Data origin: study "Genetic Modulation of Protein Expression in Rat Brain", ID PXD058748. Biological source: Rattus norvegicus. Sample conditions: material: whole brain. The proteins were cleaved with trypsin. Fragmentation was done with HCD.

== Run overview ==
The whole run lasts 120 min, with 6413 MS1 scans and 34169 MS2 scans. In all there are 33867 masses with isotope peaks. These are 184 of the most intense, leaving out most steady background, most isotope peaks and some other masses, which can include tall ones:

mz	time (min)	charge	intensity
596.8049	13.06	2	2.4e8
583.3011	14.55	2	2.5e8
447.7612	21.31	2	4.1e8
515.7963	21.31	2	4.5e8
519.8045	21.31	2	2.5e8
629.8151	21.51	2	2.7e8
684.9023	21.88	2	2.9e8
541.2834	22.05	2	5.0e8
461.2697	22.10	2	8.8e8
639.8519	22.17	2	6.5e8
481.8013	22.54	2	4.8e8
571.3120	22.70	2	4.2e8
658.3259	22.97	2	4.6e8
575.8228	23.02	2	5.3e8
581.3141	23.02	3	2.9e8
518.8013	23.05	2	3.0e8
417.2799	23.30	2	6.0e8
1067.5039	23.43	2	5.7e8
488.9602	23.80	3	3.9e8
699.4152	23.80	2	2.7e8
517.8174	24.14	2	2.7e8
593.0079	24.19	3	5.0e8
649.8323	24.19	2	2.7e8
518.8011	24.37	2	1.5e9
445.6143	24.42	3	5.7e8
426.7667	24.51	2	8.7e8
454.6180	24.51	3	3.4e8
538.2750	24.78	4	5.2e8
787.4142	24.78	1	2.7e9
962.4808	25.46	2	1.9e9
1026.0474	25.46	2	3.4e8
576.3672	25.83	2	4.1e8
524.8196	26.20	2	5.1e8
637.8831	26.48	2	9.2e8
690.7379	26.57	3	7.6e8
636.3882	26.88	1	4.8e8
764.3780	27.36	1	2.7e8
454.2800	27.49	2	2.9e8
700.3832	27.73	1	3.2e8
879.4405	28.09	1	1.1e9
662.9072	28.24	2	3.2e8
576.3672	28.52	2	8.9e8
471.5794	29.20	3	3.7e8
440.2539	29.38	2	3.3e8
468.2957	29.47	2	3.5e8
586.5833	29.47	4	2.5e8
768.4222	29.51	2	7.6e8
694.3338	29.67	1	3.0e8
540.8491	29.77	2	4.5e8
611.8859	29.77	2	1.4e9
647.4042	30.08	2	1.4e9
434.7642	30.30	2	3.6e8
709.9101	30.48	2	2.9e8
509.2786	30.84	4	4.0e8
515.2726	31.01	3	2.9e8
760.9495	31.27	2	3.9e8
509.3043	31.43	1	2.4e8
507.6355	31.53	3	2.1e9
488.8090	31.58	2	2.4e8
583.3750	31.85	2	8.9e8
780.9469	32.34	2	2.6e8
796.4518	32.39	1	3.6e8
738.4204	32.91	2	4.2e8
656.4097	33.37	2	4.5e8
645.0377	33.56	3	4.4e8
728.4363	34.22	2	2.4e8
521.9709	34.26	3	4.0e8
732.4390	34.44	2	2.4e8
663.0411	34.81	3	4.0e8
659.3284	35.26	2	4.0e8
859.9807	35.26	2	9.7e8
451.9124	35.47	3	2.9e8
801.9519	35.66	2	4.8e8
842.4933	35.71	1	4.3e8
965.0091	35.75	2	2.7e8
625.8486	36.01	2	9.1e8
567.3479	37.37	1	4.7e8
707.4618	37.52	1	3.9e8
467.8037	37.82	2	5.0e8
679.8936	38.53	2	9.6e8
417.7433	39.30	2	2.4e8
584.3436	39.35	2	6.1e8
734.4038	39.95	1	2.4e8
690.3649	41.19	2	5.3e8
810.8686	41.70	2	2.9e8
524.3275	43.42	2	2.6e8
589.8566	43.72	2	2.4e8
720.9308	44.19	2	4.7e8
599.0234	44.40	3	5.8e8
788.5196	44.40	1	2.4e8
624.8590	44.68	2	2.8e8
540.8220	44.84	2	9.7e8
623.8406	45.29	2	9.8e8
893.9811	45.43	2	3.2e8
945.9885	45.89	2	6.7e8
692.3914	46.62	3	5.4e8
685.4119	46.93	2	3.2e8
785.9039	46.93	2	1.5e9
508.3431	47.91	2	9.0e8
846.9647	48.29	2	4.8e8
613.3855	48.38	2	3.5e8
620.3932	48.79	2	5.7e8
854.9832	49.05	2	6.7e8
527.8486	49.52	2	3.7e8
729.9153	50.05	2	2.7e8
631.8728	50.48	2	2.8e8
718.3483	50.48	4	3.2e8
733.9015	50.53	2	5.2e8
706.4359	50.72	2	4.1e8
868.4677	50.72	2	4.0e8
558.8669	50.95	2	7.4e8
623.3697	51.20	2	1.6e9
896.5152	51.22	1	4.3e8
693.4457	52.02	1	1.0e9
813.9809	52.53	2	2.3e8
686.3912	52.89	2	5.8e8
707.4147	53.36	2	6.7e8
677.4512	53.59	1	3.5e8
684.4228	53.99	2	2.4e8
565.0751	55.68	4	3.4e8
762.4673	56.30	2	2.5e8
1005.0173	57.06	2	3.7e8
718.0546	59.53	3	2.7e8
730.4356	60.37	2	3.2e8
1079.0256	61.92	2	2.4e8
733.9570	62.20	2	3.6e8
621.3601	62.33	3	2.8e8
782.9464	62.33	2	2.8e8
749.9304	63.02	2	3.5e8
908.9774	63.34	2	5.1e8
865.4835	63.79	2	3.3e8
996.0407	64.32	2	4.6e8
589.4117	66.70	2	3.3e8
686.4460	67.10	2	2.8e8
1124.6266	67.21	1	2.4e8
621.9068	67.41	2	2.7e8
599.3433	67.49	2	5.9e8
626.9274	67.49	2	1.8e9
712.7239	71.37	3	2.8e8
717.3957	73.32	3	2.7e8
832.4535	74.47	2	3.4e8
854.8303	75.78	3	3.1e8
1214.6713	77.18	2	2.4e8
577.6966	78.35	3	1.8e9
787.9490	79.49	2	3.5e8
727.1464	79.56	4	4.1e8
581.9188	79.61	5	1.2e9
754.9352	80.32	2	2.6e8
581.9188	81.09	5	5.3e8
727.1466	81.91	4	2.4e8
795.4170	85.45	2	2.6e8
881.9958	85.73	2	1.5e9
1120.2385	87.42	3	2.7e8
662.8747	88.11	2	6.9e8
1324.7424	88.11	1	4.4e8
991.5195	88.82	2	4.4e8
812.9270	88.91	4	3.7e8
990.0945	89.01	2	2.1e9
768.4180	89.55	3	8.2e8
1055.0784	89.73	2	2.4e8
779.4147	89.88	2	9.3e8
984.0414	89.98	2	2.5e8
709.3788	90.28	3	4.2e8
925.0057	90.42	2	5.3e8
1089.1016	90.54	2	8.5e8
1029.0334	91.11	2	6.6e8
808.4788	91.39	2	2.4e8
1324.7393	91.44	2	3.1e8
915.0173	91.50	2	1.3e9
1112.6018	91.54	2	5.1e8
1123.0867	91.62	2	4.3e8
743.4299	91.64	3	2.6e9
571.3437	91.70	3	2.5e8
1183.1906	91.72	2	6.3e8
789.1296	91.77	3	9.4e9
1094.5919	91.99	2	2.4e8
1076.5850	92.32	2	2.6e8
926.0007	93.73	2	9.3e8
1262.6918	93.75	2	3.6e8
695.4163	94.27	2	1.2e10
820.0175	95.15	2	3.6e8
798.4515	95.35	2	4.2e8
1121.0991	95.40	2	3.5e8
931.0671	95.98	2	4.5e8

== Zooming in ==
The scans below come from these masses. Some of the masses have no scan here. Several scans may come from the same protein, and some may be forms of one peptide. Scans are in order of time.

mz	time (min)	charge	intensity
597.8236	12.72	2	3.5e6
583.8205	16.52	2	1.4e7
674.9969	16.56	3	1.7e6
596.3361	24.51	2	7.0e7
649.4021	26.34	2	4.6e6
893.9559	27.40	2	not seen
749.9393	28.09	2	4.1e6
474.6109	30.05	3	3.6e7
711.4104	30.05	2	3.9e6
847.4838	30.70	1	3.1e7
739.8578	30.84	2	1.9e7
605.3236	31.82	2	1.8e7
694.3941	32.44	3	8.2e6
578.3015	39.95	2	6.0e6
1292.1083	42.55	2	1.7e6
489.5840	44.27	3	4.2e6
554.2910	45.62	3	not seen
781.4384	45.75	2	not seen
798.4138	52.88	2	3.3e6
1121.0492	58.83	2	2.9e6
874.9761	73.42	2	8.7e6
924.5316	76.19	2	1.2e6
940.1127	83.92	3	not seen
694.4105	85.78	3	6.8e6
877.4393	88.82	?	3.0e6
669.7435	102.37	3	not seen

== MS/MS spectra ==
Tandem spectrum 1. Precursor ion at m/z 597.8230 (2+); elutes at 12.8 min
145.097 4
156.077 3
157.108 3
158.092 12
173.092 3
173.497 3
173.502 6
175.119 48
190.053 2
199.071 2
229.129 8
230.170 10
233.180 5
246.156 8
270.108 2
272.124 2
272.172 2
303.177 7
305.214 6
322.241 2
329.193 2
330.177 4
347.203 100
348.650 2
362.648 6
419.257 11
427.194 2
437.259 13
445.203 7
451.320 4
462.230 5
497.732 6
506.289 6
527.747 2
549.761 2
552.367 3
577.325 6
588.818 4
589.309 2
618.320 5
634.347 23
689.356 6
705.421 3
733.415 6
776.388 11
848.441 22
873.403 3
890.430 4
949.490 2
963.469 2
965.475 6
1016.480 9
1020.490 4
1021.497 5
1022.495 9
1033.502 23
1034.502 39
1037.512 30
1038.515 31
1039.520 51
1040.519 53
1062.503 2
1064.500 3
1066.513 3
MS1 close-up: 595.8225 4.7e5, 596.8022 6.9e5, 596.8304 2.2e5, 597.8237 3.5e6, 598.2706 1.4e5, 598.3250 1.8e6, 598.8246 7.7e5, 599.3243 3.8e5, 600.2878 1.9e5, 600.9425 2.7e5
Assigned peaks: [(175.119, "y1"), (246.156, "y2"), (347.203, "y3"), (462.230, "y4"), (618.320, "y6"), (689.356, "y7"), (776.388, "y8"), (419.257, "b1"), (506.289, "b2"), (577.325, "b3"), (634.347, "b4"), (733.415, "b5"), (848.441, "b6"), (949.490, "b7"), (157.108, "y1-H2O"), (158.092, "y1-NH3"), (229.129, "y2-NH3"), (329.193, "y3-H2O"), (330.177, "y3-NH3"), (445.203, "y4-NH3"), (705.421, "a5"), (588.818, "parent-H2O++"), (589.309, "parent-NH3++"), (145.097, "internal TA-CO"), (173.092, "internal TA"), (272.124, "internal GVD"), (305.214, "tag ion")]
Peptide matches:
1. (+304.21)-NSAGVDTAR | secure

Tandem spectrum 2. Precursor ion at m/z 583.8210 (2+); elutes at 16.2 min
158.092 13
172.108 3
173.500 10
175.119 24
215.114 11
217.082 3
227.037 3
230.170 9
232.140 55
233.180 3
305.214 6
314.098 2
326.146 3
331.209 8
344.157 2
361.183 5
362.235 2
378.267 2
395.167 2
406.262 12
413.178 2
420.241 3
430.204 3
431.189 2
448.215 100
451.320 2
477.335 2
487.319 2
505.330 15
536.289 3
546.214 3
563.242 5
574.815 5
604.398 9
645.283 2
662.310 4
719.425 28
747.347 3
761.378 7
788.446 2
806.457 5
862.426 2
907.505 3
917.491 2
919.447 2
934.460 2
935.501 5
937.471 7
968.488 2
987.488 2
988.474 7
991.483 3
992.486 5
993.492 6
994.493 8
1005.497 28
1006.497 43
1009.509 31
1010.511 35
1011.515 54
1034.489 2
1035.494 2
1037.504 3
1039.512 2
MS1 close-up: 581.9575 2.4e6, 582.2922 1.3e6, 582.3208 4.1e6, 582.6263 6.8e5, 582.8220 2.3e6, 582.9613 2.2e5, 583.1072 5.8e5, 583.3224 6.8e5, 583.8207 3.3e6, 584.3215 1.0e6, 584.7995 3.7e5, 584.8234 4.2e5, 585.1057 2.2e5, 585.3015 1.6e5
Assigned peaks: [(175.119, "y1"), (232.140, "y2"), (361.183, "y3"), (448.215, "y4"), (563.242, "y5"), (662.310, "y6"), (761.378, "y7"), (406.262, "b1"), (505.330, "b2"), (604.398, "b3"), (719.425, "b4"), (806.457, "b5"), (935.501, "b6"), (158.092, "y1-NH3"), (215.114, "y2-NH3"), (344.157, "y3-NH3"), (430.204, "y4-H2O"), (431.189, "y4-NH3"), (546.214, "y5-NH3"), (645.283, "y6-NH3"), (487.319, "b2-H2O"), (788.446, "b5-H2O"), (917.491, "b6-H2O"), (378.267, "a1"), (477.335, "a2"), (907.505, "a6"), (574.815, "parent-H2O++"), (217.082, "internal SE"), (305.214, "tag ion")]
Peptide matches:
1. (+304.21)-TVVDSEGR | secure

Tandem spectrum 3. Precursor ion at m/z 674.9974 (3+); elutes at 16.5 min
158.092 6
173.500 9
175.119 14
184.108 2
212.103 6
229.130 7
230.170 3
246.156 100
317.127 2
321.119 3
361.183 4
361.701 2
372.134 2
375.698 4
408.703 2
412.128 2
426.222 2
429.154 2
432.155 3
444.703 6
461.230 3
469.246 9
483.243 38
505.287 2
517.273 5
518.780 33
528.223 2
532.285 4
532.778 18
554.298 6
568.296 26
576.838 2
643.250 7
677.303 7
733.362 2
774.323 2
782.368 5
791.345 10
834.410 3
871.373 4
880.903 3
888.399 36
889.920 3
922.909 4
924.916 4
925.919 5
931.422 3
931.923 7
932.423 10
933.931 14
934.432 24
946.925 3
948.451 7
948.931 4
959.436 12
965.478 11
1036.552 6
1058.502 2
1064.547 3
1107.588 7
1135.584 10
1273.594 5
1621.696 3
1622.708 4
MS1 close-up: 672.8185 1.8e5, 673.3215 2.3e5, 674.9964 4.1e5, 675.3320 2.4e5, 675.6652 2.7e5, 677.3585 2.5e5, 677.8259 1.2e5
Assigned peaks: [(175.119, "y1"), (246.156, "y2"), (361.183, "y3"), (517.273, "y5"), (677.303, "y6"), (791.345, "y7"), (888.399, "y8"), (444.703, "y8++"), (959.436, "y9"), (1058.502, "y10"), (1273.594, "y12"), (375.698, "b3++"), (426.222, "b4++"), (965.478, "b5"), (483.243, "b5++"), (1064.547, "b6"), (532.778, "b6++"), (1135.584, "b7"), (568.296, "b7++"), (782.368, "b11++"), (158.092, "y1-NH3"), (229.130, "y2-NH3"), (774.323, "y7-NH3"), (871.373, "y8-NH3"), (733.362, "b3-NH3"), (834.410, "b4-NH3"), (948.451, "b5-NH3"), (880.903, "b13-NH3++"), (1036.552, "a6"), (1107.588, "a7"), (184.108, "internal PN-CO"), (212.103, "internal PN"), (317.127, "internal C(+57.02)GV"), (372.134, "internal PNC(+57.02)"), (429.154, "internal PNC(+57.02)G"), (432.155, "internal C(+57.02)GVD"), (528.223, "internal PNC(+57.02)GV"), (643.250, "internal PNC(+57.02)GVD")]
Peptide matches:
1. (+304.21)-RC(+57.02)ETNVAPNC(+57.02)GVDAR | secure

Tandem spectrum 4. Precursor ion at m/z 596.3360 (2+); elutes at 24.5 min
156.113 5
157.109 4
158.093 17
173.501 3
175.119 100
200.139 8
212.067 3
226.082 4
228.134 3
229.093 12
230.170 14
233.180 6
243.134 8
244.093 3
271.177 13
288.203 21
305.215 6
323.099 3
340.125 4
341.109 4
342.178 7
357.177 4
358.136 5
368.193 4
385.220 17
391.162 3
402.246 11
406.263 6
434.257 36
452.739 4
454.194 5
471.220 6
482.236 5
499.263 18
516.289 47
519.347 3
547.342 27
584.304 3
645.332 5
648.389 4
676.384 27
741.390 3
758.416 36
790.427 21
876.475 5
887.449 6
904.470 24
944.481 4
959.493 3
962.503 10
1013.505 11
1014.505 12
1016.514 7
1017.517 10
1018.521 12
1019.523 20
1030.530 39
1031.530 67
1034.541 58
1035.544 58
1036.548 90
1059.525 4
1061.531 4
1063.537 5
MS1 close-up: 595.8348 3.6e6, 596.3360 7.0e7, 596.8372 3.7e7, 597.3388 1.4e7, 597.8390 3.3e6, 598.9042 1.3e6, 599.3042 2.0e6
Assigned peaks: [(175.119, "y1"), (288.203, "y2"), (402.246, "y3"), (516.289, "y4"), (645.332, "y5"), (758.416, "y6"), (434.257, "b1"), (547.342, "b2"), (676.384, "b3"), (790.427, "b4"), (904.470, "b5"), (157.109, "y1-H2O"), (158.093, "y1-NH3"), (271.177, "y2-NH3"), (385.220, "y3-NH3"), (499.263, "y4-NH3"), (741.390, "y6-NH3"), (887.449, "b5-NH3"), (406.263, "a1"), (519.347, "a2"), (648.389, "a3"), (876.475, "a5"), (200.139, "internal NI-CO"), (226.082, "internal EN-H2O"), (228.134, "internal NI"), (229.093, "internal NN"), (243.134, "internal LE"), (244.093, "internal EN"), (340.125, "internal ENN-H2O"), (342.178, "internal NNI"), (357.177, "internal LEN"), (358.136, "internal ENN"), (471.220, "internal LENN"), (305.215, "tag ion")]
Peptide matches:
1. (+304.21)-ELENNIR | secure

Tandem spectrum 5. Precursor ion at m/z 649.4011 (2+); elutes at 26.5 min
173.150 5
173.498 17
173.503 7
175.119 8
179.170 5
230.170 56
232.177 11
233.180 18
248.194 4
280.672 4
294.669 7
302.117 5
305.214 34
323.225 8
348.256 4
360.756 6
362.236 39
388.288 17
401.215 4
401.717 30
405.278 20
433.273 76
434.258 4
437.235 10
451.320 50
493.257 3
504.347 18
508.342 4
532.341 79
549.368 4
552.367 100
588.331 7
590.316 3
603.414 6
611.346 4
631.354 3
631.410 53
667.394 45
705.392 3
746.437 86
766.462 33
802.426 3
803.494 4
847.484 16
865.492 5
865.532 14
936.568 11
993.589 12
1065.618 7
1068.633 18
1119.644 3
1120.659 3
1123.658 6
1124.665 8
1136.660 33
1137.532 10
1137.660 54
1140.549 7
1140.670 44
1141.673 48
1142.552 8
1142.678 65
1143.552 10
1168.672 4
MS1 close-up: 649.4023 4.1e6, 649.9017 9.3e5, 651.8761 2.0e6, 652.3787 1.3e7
Assigned peaks: [(451.320, "y1"), (552.367, "y2"), (667.394, "y3"), (766.462, "y4"), (865.532, "y5"), (936.568, "y6"), (362.236, "b1"), (433.273, "b2"), (532.341, "b3"), (631.410, "b4"), (746.437, "b5"), (847.484, "b6"), (405.278, "a2"), (504.347, "a3"), (603.414, "a4"), (305.214, "tag ion")]
Peptide matches:
1. (+304.21)-GAVVDTK(+304.21) | secure

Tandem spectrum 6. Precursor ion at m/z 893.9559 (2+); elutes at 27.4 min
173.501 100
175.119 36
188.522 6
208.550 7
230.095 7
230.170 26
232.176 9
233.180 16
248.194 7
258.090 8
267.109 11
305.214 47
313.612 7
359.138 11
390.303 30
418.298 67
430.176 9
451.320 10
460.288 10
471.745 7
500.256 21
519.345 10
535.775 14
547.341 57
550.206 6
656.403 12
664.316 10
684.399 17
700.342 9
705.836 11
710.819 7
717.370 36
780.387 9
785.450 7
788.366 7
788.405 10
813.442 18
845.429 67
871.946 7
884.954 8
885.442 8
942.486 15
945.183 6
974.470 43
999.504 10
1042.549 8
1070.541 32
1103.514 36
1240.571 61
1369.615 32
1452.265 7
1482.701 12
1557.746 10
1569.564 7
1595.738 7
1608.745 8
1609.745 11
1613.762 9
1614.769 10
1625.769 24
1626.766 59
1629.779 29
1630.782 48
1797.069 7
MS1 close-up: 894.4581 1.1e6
Assigned peaks: [(175.119, "y1"), (460.288, "y4"), (717.370, "y6"), (788.405, "y7"), (845.429, "y8"), (974.470, "y9"), (1103.514, "y10"), (1240.571, "y11"), (1369.615, "y12"), (418.298, "b1"), (547.341, "b2"), (684.399, "b3"), (813.442, "b4"), (942.486, "b5"), (999.504, "b6"), (500.256, "b6++"), (1070.541, "b7"), (535.775, "b7++"), (664.316, "b9++"), (700.342, "y6-NH3"), (705.836, "b10-H2O++"), (390.303, "a1"), (519.345, "a2"), (656.403, "a3"), (785.450, "a4"), (1042.549, "a7"), (884.954, "parent-H2O++"), (885.442, "parent-NH3++"), (230.095, "internal PC(+57.02)-CO"), (258.090, "internal PC(+57.02)"), (267.109, "internal EH"), (359.138, "internal PC(+57.02)T"), (430.176, "internal APC(+57.02)T"), (305.214, "tag ion")]
Peptide matches:
1. (+304.21)-LEHEEGAPC(+57.02)TAIR | secure

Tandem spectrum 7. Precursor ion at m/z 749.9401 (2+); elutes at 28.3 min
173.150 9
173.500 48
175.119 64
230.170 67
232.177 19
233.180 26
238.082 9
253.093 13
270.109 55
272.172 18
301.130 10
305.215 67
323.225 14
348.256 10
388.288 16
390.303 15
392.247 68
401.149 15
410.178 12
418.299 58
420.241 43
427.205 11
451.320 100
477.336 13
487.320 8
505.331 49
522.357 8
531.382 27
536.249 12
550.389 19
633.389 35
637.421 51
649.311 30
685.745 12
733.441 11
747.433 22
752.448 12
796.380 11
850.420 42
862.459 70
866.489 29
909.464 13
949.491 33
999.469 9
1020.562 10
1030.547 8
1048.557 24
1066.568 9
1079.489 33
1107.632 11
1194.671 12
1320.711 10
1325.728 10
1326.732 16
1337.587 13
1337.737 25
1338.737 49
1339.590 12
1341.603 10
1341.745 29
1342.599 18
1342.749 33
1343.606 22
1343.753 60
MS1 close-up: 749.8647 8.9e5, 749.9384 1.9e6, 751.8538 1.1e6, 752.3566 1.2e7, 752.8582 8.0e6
Assigned peaks: [(451.320, "y1"), (550.389, "y2"), (637.421, "y3"), (752.448, "y4"), (866.489, "y5"), (1107.632, "y7"), (392.247, "b1"), (505.331, "b2"), (633.389, "b3"), (747.433, "b4"), (862.459, "b5"), (949.491, "b6"), (1048.557, "b7"), (487.320, "b2-H2O"), (1030.547, "b7-H2O"), (477.336, "a2"), (1020.562, "a7"), (305.215, "tag ion")]
Peptide matches:
1. (+304.21)-SLQNDSVK(+304.21) | secure

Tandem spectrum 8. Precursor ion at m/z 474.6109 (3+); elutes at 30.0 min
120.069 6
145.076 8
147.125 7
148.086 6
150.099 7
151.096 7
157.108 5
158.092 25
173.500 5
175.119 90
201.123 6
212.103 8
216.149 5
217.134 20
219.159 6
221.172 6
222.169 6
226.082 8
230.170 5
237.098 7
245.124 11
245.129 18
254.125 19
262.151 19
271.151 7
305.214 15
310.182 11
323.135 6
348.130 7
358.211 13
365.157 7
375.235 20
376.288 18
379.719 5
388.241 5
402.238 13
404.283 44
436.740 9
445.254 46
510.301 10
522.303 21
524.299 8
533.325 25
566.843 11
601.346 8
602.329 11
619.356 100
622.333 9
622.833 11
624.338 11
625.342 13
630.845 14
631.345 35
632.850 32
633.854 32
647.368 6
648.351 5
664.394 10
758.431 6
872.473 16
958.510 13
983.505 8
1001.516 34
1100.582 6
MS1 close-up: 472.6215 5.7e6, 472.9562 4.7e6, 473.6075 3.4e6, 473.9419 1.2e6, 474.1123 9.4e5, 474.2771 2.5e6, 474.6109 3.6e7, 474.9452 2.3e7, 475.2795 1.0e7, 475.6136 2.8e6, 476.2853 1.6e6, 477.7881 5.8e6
Assigned peaks: [(175.119, "y1"), (262.151, "y2"), (375.235, "y3"), (522.303, "y4"), (619.356, "y5"), (310.182, "y5++"), (445.254, "y7++"), (404.283, "b1"), (533.325, "b2"), (647.368, "b3"), (402.238, "b4++"), (524.299, "b6++"), (157.108, "y1-H2O"), (158.092, "y1-NH3"), (245.124, "y2-NH3"), (358.211, "y3-NH3"), (601.346, "y5-H2O"), (602.329, "y5-NH3"), (758.431, "y6-NH3"), (379.719, "y6-NH3++"), (872.473, "y7-NH3"), (436.740, "y7-NH3++"), (1001.516, "y8-NH3"), (376.288, "a1"), (201.123, "internal LS"), (217.134, "internal PF-CO"), (245.129, "internal PF"), (271.151, "internal NR"), (305.214, "tag ion")]
Peptide matches:
1. (+304.21)-VENRPFLSR | secure

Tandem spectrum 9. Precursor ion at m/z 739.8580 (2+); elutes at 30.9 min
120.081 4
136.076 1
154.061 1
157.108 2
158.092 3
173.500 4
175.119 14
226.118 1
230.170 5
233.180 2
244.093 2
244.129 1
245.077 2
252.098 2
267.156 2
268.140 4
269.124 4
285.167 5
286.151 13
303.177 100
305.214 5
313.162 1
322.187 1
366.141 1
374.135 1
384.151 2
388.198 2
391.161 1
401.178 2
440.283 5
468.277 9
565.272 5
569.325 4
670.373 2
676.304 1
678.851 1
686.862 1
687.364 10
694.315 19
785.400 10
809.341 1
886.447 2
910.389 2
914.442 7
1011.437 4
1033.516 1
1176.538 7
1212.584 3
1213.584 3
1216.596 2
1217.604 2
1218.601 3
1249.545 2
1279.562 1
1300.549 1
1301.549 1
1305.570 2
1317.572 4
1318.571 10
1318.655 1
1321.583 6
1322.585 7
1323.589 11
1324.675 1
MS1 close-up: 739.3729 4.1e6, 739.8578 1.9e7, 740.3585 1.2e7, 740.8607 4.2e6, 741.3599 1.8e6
Assigned peaks: [(175.119, "y1"), (303.177, "y2"), (565.272, "y4"), (694.315, "y5"), (809.341, "y6"), (910.389, "y7"), (1011.437, "y8"), (468.277, "b1"), (569.325, "b2"), (670.373, "b3"), (785.400, "b4"), (914.442, "b5"), (1176.538, "b7"), (157.108, "y1-H2O"), (158.092, "y1-NH3"), (285.167, "y2-H2O"), (286.151, "y2-NH3"), (401.178, "y3-NH3"), (676.304, "y5-H2O"), (440.283, "a1"), (886.447, "a5"), (244.093, "internal DQ"), (245.077, "internal DE"), (391.161, "internal FDQ"), (120.081, "Imm-F"), (136.076, "Imm-Y"), (305.214, "tag ion")]
Peptide matches:
1. (+304.21)-YTTDEFDQR | secure

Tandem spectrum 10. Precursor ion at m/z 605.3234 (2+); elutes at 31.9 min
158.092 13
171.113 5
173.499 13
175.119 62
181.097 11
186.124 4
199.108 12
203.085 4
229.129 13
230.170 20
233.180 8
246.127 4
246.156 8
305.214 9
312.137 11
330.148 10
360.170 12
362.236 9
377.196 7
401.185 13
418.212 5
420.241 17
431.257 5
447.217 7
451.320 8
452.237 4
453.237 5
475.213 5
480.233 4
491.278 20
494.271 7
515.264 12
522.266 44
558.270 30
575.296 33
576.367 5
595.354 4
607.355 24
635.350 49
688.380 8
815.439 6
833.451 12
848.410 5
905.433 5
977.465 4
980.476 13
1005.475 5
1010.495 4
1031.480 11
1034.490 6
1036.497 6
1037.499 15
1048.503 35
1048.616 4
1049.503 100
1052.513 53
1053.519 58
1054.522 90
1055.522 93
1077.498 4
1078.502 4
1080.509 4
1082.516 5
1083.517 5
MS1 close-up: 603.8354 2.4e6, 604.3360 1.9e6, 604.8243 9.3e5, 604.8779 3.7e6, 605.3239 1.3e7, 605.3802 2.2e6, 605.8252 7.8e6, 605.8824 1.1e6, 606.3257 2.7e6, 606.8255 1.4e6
Assigned peaks: [(175.119, "y1"), (246.156, "y2"), (377.196, "y3"), (575.296, "y5"), (688.380, "y6"), (848.410, "y7"), (362.236, "b1"), (522.266, "b2"), (635.350, "b3"), (833.451, "b5"), (158.092, "y1-NH3"), (229.129, "y2-NH3"), (360.170, "y3-NH3"), (558.270, "y5-NH3"), (815.439, "b5-H2O"), (494.271, "a2"), (607.355, "a3"), (312.137, "internal PTM-H2O"), (330.148, "internal PTM"), (401.185, "internal PTMA"), (305.214, "tag ion")]
Peptide matches:
1. (+304.21)-GC(+57.02)IPTMAR | secure

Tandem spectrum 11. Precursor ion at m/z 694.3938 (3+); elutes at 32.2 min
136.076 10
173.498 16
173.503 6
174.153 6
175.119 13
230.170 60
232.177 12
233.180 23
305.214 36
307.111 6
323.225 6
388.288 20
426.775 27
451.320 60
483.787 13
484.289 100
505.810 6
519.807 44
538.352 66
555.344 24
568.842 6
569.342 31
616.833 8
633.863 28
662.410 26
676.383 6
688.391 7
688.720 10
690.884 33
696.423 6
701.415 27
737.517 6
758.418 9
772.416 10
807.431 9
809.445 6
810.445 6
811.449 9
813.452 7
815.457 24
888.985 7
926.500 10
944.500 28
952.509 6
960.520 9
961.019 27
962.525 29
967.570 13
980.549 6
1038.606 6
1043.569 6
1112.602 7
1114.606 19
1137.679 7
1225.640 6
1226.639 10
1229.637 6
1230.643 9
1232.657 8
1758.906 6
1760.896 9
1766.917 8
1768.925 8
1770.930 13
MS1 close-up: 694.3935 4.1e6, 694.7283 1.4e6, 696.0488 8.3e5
Assigned peaks: [(451.320, "y1"), (538.352, "y2"), (701.415, "y3"), (815.457, "y4"), (944.500, "y5"), (1043.569, "y6"), (1114.606, "y7"), (1229.637, "y8"), (737.517, "b1"), (426.775, "b2++"), (967.570, "b3"), (484.289, "b3++"), (1038.606, "b4"), (519.807, "b4++"), (1137.679, "b5"), (569.342, "b5++"), (633.863, "b6++"), (690.884, "b7++"), (772.416, "b8++"), (688.391, "parent-H2O+++"), (688.720, "parent-NH3+++"), (136.076, "Imm-Y"), (305.214, "tag ion"), (1230.643, "y8 isotope")]
Peptide matches:
1. (+304.21)-K(+304.21)DDAVENYSK(+304.21) | secure

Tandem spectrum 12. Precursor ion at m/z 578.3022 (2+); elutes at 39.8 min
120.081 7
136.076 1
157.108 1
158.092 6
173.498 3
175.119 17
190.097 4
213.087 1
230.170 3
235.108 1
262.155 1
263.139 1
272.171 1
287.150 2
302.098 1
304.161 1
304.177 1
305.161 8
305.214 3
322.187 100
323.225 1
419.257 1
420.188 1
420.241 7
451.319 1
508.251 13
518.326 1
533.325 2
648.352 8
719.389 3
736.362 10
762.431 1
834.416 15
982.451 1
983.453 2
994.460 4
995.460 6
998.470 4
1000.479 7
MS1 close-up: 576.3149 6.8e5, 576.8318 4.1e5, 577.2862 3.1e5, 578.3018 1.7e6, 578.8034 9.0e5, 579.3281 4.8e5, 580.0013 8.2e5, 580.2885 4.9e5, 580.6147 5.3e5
Assigned peaks: [(175.119, "y1"), (322.187, "y2"), (508.251, "y4"), (736.362, "y6"), (420.241, "b1"), (533.325, "b2"), (648.352, "b3"), (719.389, "b4"), (834.416, "b5"), (157.108, "y1-H2O"), (158.092, "y1-NH3"), (304.177, "y2-H2O"), (305.161, "y2-NH3"), (420.188, "y3-NH3"), (302.098, "internal DAD"), (120.081, "Imm-F"), (305.214, "tag ion")]
Peptide matches:
1. (+304.21)-DLDADFR | secure

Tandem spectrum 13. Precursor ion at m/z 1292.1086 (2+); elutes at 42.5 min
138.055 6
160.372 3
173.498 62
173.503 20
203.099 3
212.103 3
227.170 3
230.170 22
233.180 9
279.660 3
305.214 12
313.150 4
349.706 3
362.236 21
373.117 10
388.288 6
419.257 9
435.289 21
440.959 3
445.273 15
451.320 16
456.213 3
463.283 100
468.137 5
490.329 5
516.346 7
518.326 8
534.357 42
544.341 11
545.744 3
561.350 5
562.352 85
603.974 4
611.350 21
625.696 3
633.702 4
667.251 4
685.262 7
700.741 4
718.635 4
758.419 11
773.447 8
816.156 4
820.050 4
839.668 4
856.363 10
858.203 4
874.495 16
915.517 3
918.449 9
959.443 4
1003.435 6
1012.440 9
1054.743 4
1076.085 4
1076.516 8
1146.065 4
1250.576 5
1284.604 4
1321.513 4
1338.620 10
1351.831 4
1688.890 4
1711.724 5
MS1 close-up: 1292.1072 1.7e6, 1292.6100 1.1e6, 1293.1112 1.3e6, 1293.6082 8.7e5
Assigned peaks: [(451.320, "y1"), (611.350, "y2"), (758.419, "y3"), (918.449, "y4"), (1076.516, "y6"), (1250.576, "y8"), (362.236, "b1"), (463.283, "b2"), (562.352, "b3"), (773.447, "b6"), (874.495, "b7"), (445.273, "b2-H2O"), (544.341, "b3-H2O"), (435.289, "a2"), (534.357, "a3"), (212.103, "internal PGG"), (313.150, "internal PGGT"), (373.117, "internal PC(+57.02)D"), (468.137, "internal C(+57.02)FC(+57.02)"), (305.214, "tag ion")]
Peptide matches:
1. (+304.21)-GTVPGGTPC(+57.02)DSSSGTC(+57.02)FC(+57.02)K(+304.21) | secure

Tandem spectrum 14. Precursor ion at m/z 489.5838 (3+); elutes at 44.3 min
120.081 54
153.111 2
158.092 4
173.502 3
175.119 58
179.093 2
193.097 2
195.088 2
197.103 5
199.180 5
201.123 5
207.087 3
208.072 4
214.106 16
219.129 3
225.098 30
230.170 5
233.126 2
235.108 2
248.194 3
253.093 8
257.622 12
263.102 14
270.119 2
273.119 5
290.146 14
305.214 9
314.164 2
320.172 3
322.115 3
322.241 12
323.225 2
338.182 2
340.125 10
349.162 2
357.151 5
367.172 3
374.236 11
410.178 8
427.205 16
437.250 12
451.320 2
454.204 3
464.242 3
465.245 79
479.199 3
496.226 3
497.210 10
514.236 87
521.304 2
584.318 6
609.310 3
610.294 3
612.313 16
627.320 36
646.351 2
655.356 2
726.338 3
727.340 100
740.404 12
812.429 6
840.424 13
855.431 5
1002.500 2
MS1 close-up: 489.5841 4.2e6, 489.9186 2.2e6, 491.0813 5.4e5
Assigned peaks: [(175.119, "y1"), (290.146, "y2"), (427.205, "y3"), (214.106, "y3++"), (514.236, "y4"), (257.622, "y4++"), (627.320, "y5"), (314.164, "y5++"), (740.404, "y6"), (855.431, "y7"), (1002.500, "y8"), (465.245, "b1"), (612.313, "b2"), (727.340, "b3"), (840.424, "b4"), (158.092, "y1-NH3"), (273.119, "y2-NH3"), (410.178, "y3-NH3"), (496.226, "y4-H2O"), (497.210, "y4-NH3"), (609.310, "y5-H2O"), (610.294, "y5-NH3"), (437.250, "a1"), (584.318, "a2"), (812.429, "a4"), (197.103, "internal SH-CO"), (201.123, "internal IS"), (207.087, "internal SH-H2O"), (225.098, "internal SH"), (235.108, "internal FD-CO"), (253.093, "internal HD"), (263.102, "internal FD"), (320.172, "internal ISH-H2O"), (322.115, "internal SHD-H2O"), (338.182, "internal ISH"), (340.125, "internal SHD"), (120.081, "Imm-F"), (305.214, "tag ion")]
Peptide matches:
1. (+304.21)-C(+57.02)FDLISHDR | secure

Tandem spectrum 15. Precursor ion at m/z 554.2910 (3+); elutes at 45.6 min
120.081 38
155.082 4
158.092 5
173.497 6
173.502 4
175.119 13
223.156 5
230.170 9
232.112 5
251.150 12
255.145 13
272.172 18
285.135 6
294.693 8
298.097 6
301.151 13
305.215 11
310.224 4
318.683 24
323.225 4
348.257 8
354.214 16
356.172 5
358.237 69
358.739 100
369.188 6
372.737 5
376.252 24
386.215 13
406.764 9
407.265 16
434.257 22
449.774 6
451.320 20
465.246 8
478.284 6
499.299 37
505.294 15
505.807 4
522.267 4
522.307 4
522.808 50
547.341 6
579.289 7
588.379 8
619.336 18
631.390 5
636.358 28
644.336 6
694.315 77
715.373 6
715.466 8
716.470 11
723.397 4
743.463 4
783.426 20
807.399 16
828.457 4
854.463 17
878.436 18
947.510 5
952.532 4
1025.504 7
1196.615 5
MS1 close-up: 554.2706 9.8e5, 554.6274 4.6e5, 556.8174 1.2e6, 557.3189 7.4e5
Assigned peaks: [(175.119, "y1"), (272.172, "y2"), (386.215, "y3"), (499.299, "y4"), (636.358, "y5"), (318.683, "y5++"), (783.426, "y6"), (854.463, "y7"), (1196.615, "y11"), (465.246, "b1"), (522.267, "b2"), (579.289, "b3"), (694.315, "b4"), (807.399, "b5"), (878.436, "b6"), (1025.504, "b7"), (158.092, "y1-NH3"), (255.145, "y2-NH3"), (369.188, "y3-NH3"), (619.336, "y5-NH3"), (223.156, "internal HL-CO"), (251.150, "internal HL"), (285.135, "internal FH"), (356.172, "internal AFH"), (120.081, "Imm-F"), (305.215, "tag ion")]
Peptide matches:
1. (+304.21)-C(+57.02)GGDIAFHLNPR | secure

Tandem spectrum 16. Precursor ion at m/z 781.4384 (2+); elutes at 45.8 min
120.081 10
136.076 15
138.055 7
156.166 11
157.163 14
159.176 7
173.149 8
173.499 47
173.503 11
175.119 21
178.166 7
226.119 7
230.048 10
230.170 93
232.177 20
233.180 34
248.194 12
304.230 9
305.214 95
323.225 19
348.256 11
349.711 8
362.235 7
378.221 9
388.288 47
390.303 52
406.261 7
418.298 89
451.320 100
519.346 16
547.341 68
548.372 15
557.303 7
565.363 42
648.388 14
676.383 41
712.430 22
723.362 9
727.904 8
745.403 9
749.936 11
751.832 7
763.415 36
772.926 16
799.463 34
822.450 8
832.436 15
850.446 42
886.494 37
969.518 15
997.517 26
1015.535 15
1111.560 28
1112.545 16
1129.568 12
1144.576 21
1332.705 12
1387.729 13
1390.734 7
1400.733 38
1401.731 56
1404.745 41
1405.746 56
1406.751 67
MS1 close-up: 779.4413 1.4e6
Assigned peaks: [(451.320, "y1"), (565.363, "y2"), (712.430, "y3"), (799.463, "y4"), (886.494, "y5"), (1015.535, "y6"), (1144.576, "y7"), (418.298, "b1"), (547.341, "b2"), (676.383, "b3"), (763.415, "b4"), (850.446, "b5"), (997.517, "b6"), (1111.560, "b7"), (745.403, "b4-H2O"), (832.436, "b5-H2O"), (390.303, "a1"), (519.346, "a2"), (648.388, "a3"), (822.450, "a5"), (969.518, "a6"), (772.926, "parent-NH3++"), (120.081, "Imm-F"), (305.214, "tag ion")]
Peptide matches:
1. (+304.21)-LEESSFNK(+304.21) | secure

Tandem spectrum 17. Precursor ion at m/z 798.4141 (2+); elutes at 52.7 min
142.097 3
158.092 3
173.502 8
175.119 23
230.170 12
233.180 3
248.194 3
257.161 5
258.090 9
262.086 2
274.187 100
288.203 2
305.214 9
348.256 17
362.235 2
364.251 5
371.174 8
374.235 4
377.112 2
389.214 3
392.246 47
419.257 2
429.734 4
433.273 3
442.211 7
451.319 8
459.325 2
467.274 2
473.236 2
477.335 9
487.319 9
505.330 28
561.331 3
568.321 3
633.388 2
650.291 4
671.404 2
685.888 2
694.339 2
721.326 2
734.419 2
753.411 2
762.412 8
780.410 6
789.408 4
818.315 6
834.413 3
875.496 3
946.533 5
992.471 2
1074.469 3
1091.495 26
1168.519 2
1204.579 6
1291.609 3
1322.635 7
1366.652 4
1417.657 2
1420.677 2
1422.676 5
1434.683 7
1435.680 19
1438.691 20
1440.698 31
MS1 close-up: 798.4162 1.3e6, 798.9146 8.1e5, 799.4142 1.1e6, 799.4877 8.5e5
Assigned peaks: [(175.119, "y1"), (274.187, "y2"), (389.214, "y3"), (650.291, "y5"), (721.326, "y6"), (834.413, "y7"), (1091.495, "y9"), (1204.579, "y10"), (392.246, "b1"), (505.330, "b2"), (762.412, "b4"), (875.496, "b5"), (946.533, "b6"), (1322.635, "b9"), (158.092, "y1-NH3"), (257.161, "y2-NH3"), (473.236, "y4-NH3"), (1074.469, "y9-NH3"), (487.319, "b2-H2O"), (364.251, "a1"), (477.335, "a2"), (734.419, "a4"), (789.408, "parent-H2O++"), (258.090, "internal PC(+57.02)"), (262.086, "internal C(+57.02)T"), (371.174, "internal IPC(+57.02)"), (377.112, "internal C(+57.02)TD"), (442.211, "internal PC(+57.02)IA"), (305.214, "tag ion")]
Peptide matches:
1. (+304.21)-SIPC(+57.02)IAC(+57.02)TDVR | secure

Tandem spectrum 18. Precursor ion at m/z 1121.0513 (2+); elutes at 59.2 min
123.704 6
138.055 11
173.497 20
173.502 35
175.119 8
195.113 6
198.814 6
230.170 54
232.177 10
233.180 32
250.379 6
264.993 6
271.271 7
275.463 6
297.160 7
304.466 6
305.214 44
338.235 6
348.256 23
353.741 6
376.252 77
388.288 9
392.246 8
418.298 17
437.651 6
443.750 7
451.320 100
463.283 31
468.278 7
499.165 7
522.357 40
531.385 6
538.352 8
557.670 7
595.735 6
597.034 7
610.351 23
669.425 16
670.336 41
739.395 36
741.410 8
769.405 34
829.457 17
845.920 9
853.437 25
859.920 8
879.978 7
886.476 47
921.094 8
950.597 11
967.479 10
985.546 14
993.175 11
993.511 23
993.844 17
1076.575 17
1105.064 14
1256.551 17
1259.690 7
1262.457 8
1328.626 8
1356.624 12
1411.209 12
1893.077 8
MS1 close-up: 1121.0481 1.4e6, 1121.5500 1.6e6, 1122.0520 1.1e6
Assigned peaks: [(451.320, "y1"), (522.357, "y2"), (669.425, "y3"), (829.457, "y4"), (886.476, "y5"), (985.546, "y6"), (376.252, "b1"), (463.283, "b2"), (610.351, "b3"), (739.395, "b4"), (853.437, "b5"), (967.479, "b6"), (1256.551, "b8"), (348.256, "a1"), (305.214, "tag ion")]
Peptide matches:
1. (+304.21)-ASFENNC(+57.02)EVGC(+57.02)FAK(+304.21) | secure

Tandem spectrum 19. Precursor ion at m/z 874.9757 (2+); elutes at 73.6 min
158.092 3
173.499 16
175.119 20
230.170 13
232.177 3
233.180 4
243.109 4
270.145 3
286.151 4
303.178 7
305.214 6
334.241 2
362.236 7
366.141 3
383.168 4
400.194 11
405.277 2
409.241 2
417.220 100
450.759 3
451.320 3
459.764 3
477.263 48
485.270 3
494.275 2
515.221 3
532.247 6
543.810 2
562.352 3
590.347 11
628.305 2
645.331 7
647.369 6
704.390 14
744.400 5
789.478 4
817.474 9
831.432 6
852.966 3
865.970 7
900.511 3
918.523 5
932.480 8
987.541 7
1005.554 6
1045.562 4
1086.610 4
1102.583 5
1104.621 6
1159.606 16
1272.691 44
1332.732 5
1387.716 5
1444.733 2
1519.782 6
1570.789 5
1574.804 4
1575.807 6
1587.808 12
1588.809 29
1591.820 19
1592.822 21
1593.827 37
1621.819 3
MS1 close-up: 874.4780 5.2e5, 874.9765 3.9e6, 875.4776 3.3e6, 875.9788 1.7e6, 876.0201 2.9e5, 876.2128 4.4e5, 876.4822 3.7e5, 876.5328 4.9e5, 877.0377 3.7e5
Assigned peaks: [(175.119, "y1"), (303.178, "y2"), (417.220, "y3"), (532.247, "y4"), (645.331, "y5"), (744.400, "y6"), (831.432, "y7"), (932.480, "y8"), (1045.562, "y9"), (1102.583, "y10"), (1159.606, "y11"), (1272.691, "y12"), (1387.716, "y13"), (362.236, "b1"), (477.263, "b2"), (590.347, "b3"), (647.369, "b4"), (704.390, "b5"), (817.474, "b6"), (918.523, "b7"), (1005.554, "b8"), (1104.621, "b9"), (1332.732, "b11"), (158.092, "y1-NH3"), (286.151, "y2-NH3"), (400.194, "y3-NH3"), (515.221, "y4-NH3"), (628.305, "y5-NH3"), (900.511, "b7-H2O"), (987.541, "b8-H2O"), (1086.610, "b9-H2O"), (334.241, "a1"), (562.352, "a3"), (789.478, "a6"), (865.970, "parent-H2O++"), (243.109, "internal NQ"), (305.214, "tag ion")]
Peptide matches:
1. (+304.21)-GDIGGLTSVLDNQR | secure

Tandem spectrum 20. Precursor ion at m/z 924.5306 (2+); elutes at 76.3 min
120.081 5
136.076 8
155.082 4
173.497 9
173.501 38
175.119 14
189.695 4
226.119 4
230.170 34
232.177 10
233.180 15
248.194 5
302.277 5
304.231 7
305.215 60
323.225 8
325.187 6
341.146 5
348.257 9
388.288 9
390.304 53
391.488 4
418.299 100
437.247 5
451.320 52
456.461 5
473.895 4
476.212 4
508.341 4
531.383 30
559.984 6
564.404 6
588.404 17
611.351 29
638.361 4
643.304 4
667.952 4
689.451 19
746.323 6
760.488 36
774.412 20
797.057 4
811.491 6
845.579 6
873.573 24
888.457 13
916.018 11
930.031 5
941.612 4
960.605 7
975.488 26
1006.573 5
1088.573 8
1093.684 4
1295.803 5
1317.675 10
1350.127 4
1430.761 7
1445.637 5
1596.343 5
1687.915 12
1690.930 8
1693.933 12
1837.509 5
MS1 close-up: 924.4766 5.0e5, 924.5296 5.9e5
Assigned peaks: [(451.320, "y1"), (611.351, "y2"), (774.412, "y3"), (888.457, "y4"), (975.488, "y5"), (1088.573, "y6"), (1317.675, "y9"), (1430.761, "y10"), (418.299, "b1"), (531.383, "b2"), (588.404, "b3"), (689.451, "b4"), (760.488, "b5"), (873.573, "b6"), (960.605, "b7"), (390.304, "a1"), (845.579, "a6"), (916.018, "parent-NH3++"), (136.076, "Imm-Y"), (305.215, "tag ion")]
Peptide matches:
1. (+304.21)-ILGTAISNYC(+57.02)K(+304.21) | secure

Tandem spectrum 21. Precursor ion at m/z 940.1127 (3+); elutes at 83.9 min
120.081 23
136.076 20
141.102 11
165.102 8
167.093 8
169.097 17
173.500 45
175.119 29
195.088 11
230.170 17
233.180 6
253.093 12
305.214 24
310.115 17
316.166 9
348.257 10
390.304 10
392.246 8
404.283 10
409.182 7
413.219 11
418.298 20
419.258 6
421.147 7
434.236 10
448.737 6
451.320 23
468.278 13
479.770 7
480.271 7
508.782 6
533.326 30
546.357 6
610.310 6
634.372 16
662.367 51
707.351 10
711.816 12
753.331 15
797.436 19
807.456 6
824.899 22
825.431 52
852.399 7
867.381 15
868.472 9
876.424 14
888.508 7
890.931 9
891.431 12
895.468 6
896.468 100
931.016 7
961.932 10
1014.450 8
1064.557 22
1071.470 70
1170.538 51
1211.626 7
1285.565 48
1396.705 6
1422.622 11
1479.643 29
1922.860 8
Assigned peaks: [(175.119, "y1"), (434.236, "y4"), (707.351, "y6"), (867.381, "y7"), (1014.450, "y8"), (1071.470, "y9"), (1170.538, "y10"), (1285.565, "y11"), (1422.622, "y12"), (711.816, "y12++"), (1479.643, "y13"), (1922.860, "y17"), (961.932, "y17++"), (418.298, "b1"), (533.326, "b2"), (662.367, "b3"), (825.431, "b4"), (896.468, "b5"), (1064.557, "b7"), (1211.626, "b8"), (1396.705, "b10"), (824.899, "b12++"), (390.304, "a1"), (634.372, "a3"), (797.436, "a4"), (868.472, "a5"), (141.102, "internal AP-CO"), (167.093, "internal GH-CO"), (169.097, "internal AP"), (195.088, "internal GH"), (253.093, "internal HD"), (310.115, "internal GHD"), (316.166, "internal PAF"), (409.182, "internal GHDV"), (120.081, "Imm-F"), (136.076, "Imm-Y"), (305.214, "tag ion")]
Peptide matches:
1. (+304.21)-LDEYAPAFQGHDVGFC(+57.02)C(+57.02)LGTTR | secure

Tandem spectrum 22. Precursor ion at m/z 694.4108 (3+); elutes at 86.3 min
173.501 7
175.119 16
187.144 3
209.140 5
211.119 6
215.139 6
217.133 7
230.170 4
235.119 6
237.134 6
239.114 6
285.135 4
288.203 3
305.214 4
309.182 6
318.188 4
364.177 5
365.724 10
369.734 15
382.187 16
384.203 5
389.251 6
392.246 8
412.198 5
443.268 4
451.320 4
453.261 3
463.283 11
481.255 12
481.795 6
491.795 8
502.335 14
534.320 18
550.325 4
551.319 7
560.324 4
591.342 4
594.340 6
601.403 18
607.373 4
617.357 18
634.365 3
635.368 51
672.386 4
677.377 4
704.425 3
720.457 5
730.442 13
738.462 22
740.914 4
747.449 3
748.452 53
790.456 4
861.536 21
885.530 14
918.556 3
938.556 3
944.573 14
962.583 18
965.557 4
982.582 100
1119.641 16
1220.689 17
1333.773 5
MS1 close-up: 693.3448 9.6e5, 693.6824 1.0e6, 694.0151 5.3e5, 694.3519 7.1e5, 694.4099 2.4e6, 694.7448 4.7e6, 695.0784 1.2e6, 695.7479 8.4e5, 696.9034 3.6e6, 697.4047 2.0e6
Assigned peaks: [(175.119, "y1"), (288.203, "y2"), (389.251, "y3"), (502.335, "y4"), (601.403, "y5"), (738.462, "y6"), (369.734, "y6++"), (885.530, "y7"), (443.268, "y7++"), (982.582, "y8"), (491.795, "y8++"), (1119.641, "y9"), (560.324, "y9++"), (1220.689, "y10"), (1333.773, "y11"), (392.246, "b1"), (463.283, "b2"), (534.320, "b3"), (635.368, "b4"), (748.452, "b5"), (861.536, "b6"), (962.583, "b7"), (550.325, "b8++"), (672.386, "b10++"), (740.914, "b11++"), (790.456, "b12++"), (720.457, "y6-H2O"), (965.557, "y8-NH3"), (551.319, "y9-H2O++"), (617.357, "b4-H2O"), (730.442, "b5-H2O"), (944.573, "b7-H2O"), (607.373, "a4"), (187.144, "internal TL-CO"), (209.140, "internal HV-CO"), (211.119, "internal TH-CO"), (215.139, "internal TL"), (235.119, "internal HP"), (237.134, "internal HV"), (239.114, "internal TH"), (285.135, "internal FH"), (382.187, "internal HPF"), (384.203, "internal FHV"), (481.255, "internal PFHV"), (594.340, "internal PFHVI"), (305.214, "tag ion")]
Peptide matches:
1. (+304.21)-SAATLITHPFHVITLR | secure

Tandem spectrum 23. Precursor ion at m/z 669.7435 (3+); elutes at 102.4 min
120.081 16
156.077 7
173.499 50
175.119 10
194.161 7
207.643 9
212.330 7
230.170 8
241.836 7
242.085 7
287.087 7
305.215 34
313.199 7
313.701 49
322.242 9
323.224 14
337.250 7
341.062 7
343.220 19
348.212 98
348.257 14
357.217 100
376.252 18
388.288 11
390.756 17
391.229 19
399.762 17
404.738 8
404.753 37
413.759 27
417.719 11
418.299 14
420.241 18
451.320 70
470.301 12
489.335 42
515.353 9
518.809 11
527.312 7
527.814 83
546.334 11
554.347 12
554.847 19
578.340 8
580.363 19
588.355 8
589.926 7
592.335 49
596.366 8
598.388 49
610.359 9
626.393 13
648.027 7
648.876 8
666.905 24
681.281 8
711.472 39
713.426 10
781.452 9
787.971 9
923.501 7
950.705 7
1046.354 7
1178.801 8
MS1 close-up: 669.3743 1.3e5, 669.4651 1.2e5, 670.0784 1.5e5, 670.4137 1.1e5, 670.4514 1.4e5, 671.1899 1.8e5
Assigned peaks: [(451.320, "y1"), (598.388, "y2"), (711.472, "y3"), (376.252, "b1"), (489.335, "b2"), (626.393, "b3"), (313.701, "b3++"), (713.426, "b4"), (357.217, "b4++"), (413.759, "b5++"), (470.301, "b6++"), (527.814, "b7++"), (592.335, "b8++"), (648.876, "b9++"), (348.212, "b4-H2O++"), (404.753, "b5-H2O++"), (518.809, "b7-H2O++"), (348.257, "a1"), (120.081, "Imm-F"), (305.215, "tag ion")]
Peptide matches:
1. (+304.21)-ALHSILDEILFK(+304.21) | secure

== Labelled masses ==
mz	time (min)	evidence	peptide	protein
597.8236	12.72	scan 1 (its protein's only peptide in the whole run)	(+304.21)-NSAGVDTAR	Wars2 (rests on one peptide)
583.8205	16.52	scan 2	(+304.21)-TVVDSEGR	Hax1
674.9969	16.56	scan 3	(+304.21)-RC(+57.02)ETNVAPNC(+57.02)GVDAR	Prkce
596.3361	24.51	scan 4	(+304.21)-ELENNIR	Prkce
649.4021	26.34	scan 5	(+304.21)-GAVVDTK(+304.21)	Lamb2
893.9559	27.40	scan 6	(+304.21)-LEHEEGAPC(+57.02)TAIR	Usp11 (or a close relative)
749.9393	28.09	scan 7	(+304.21)-SLQNDSVK(+304.21)	Sacs
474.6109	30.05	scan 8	(+304.21)-VENRPFLSR	Ntm
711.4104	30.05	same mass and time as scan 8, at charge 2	(+304.21)-VENRPFLSR	Ntm
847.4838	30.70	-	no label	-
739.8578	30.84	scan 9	(+304.21)-YTTDEFDQR	Nf1
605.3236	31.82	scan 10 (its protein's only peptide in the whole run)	(+304.21)-GC(+57.02)IPTMAR	Slc25a11 (rests on one peptide)
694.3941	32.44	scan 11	(+304.21)-K(+304.21)DDAVENYSK(+304.21)	Strbp
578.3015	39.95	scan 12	(+304.21)-DLDADFR	Sacs
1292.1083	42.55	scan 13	(+304.21)-GTVPGGTPC(+57.02)DSSSGTC(+57.02)FC(+57.02)K(+304.21)	Lamb2
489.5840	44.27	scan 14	(+304.21)-C(+57.02)FDLISHDR	Asap2
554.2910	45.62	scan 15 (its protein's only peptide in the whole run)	(+304.21)-C(+57.02)GGDIAFHLNPR	Lgals5 (or a close relative) (rests on one peptide)
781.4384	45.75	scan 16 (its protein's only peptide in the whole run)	(+304.21)-LEESSFNK(+304.21)	Rasa2 (rests on one peptide)
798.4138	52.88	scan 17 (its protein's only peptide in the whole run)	(+304.21)-SIPC(+57.02)IAC(+57.02)TDVR	Prkn (rests on one peptide)
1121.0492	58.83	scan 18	(+304.21)-ASFENNC(+57.02)EVGC(+57.02)FAK(+304.21)	Eif6
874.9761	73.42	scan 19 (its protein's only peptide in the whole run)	(+304.21)-GDIGGLTSVLDNQR	Cacna1e (rests on one peptide)
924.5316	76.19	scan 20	(+304.21)-ILGTAISNYC(+57.02)K(+304.21)	Sacs
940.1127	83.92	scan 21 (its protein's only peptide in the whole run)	(+304.21)-LDEYAPAFQGHDVGFC(+57.02)C(+57.02)LGTTR	Htatip2 (rests on one peptide)
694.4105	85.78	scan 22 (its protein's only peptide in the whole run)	(+304.21)-SAATLITHPFHVITLR	Mtch2 (rests on one peptide)
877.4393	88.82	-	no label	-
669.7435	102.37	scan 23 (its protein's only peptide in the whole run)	(+304.21)-ALHSILDEILFK(+304.21)	Iqcb1 (rests on one peptide)

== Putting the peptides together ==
- Scans 3 and 4: 2 peptides of Protein kinase C epsilon type (Prkce, P09216). These scans cover residues 283-297 and 358-364 of its 737 residues.
- Scans 5 and 13: 2 peptides of Laminin subunit beta-2 (Lamb2, P15800). These scans cover residues 479-497 and 1630-1636 of its 1801 residues.
- Scans 7, 12 and 20: 3 peptides of Sacsin (Sacs, D4A1D3). These scans cover residues 350-360, 2679-2685 and 3897-3904 of its 4590 residues.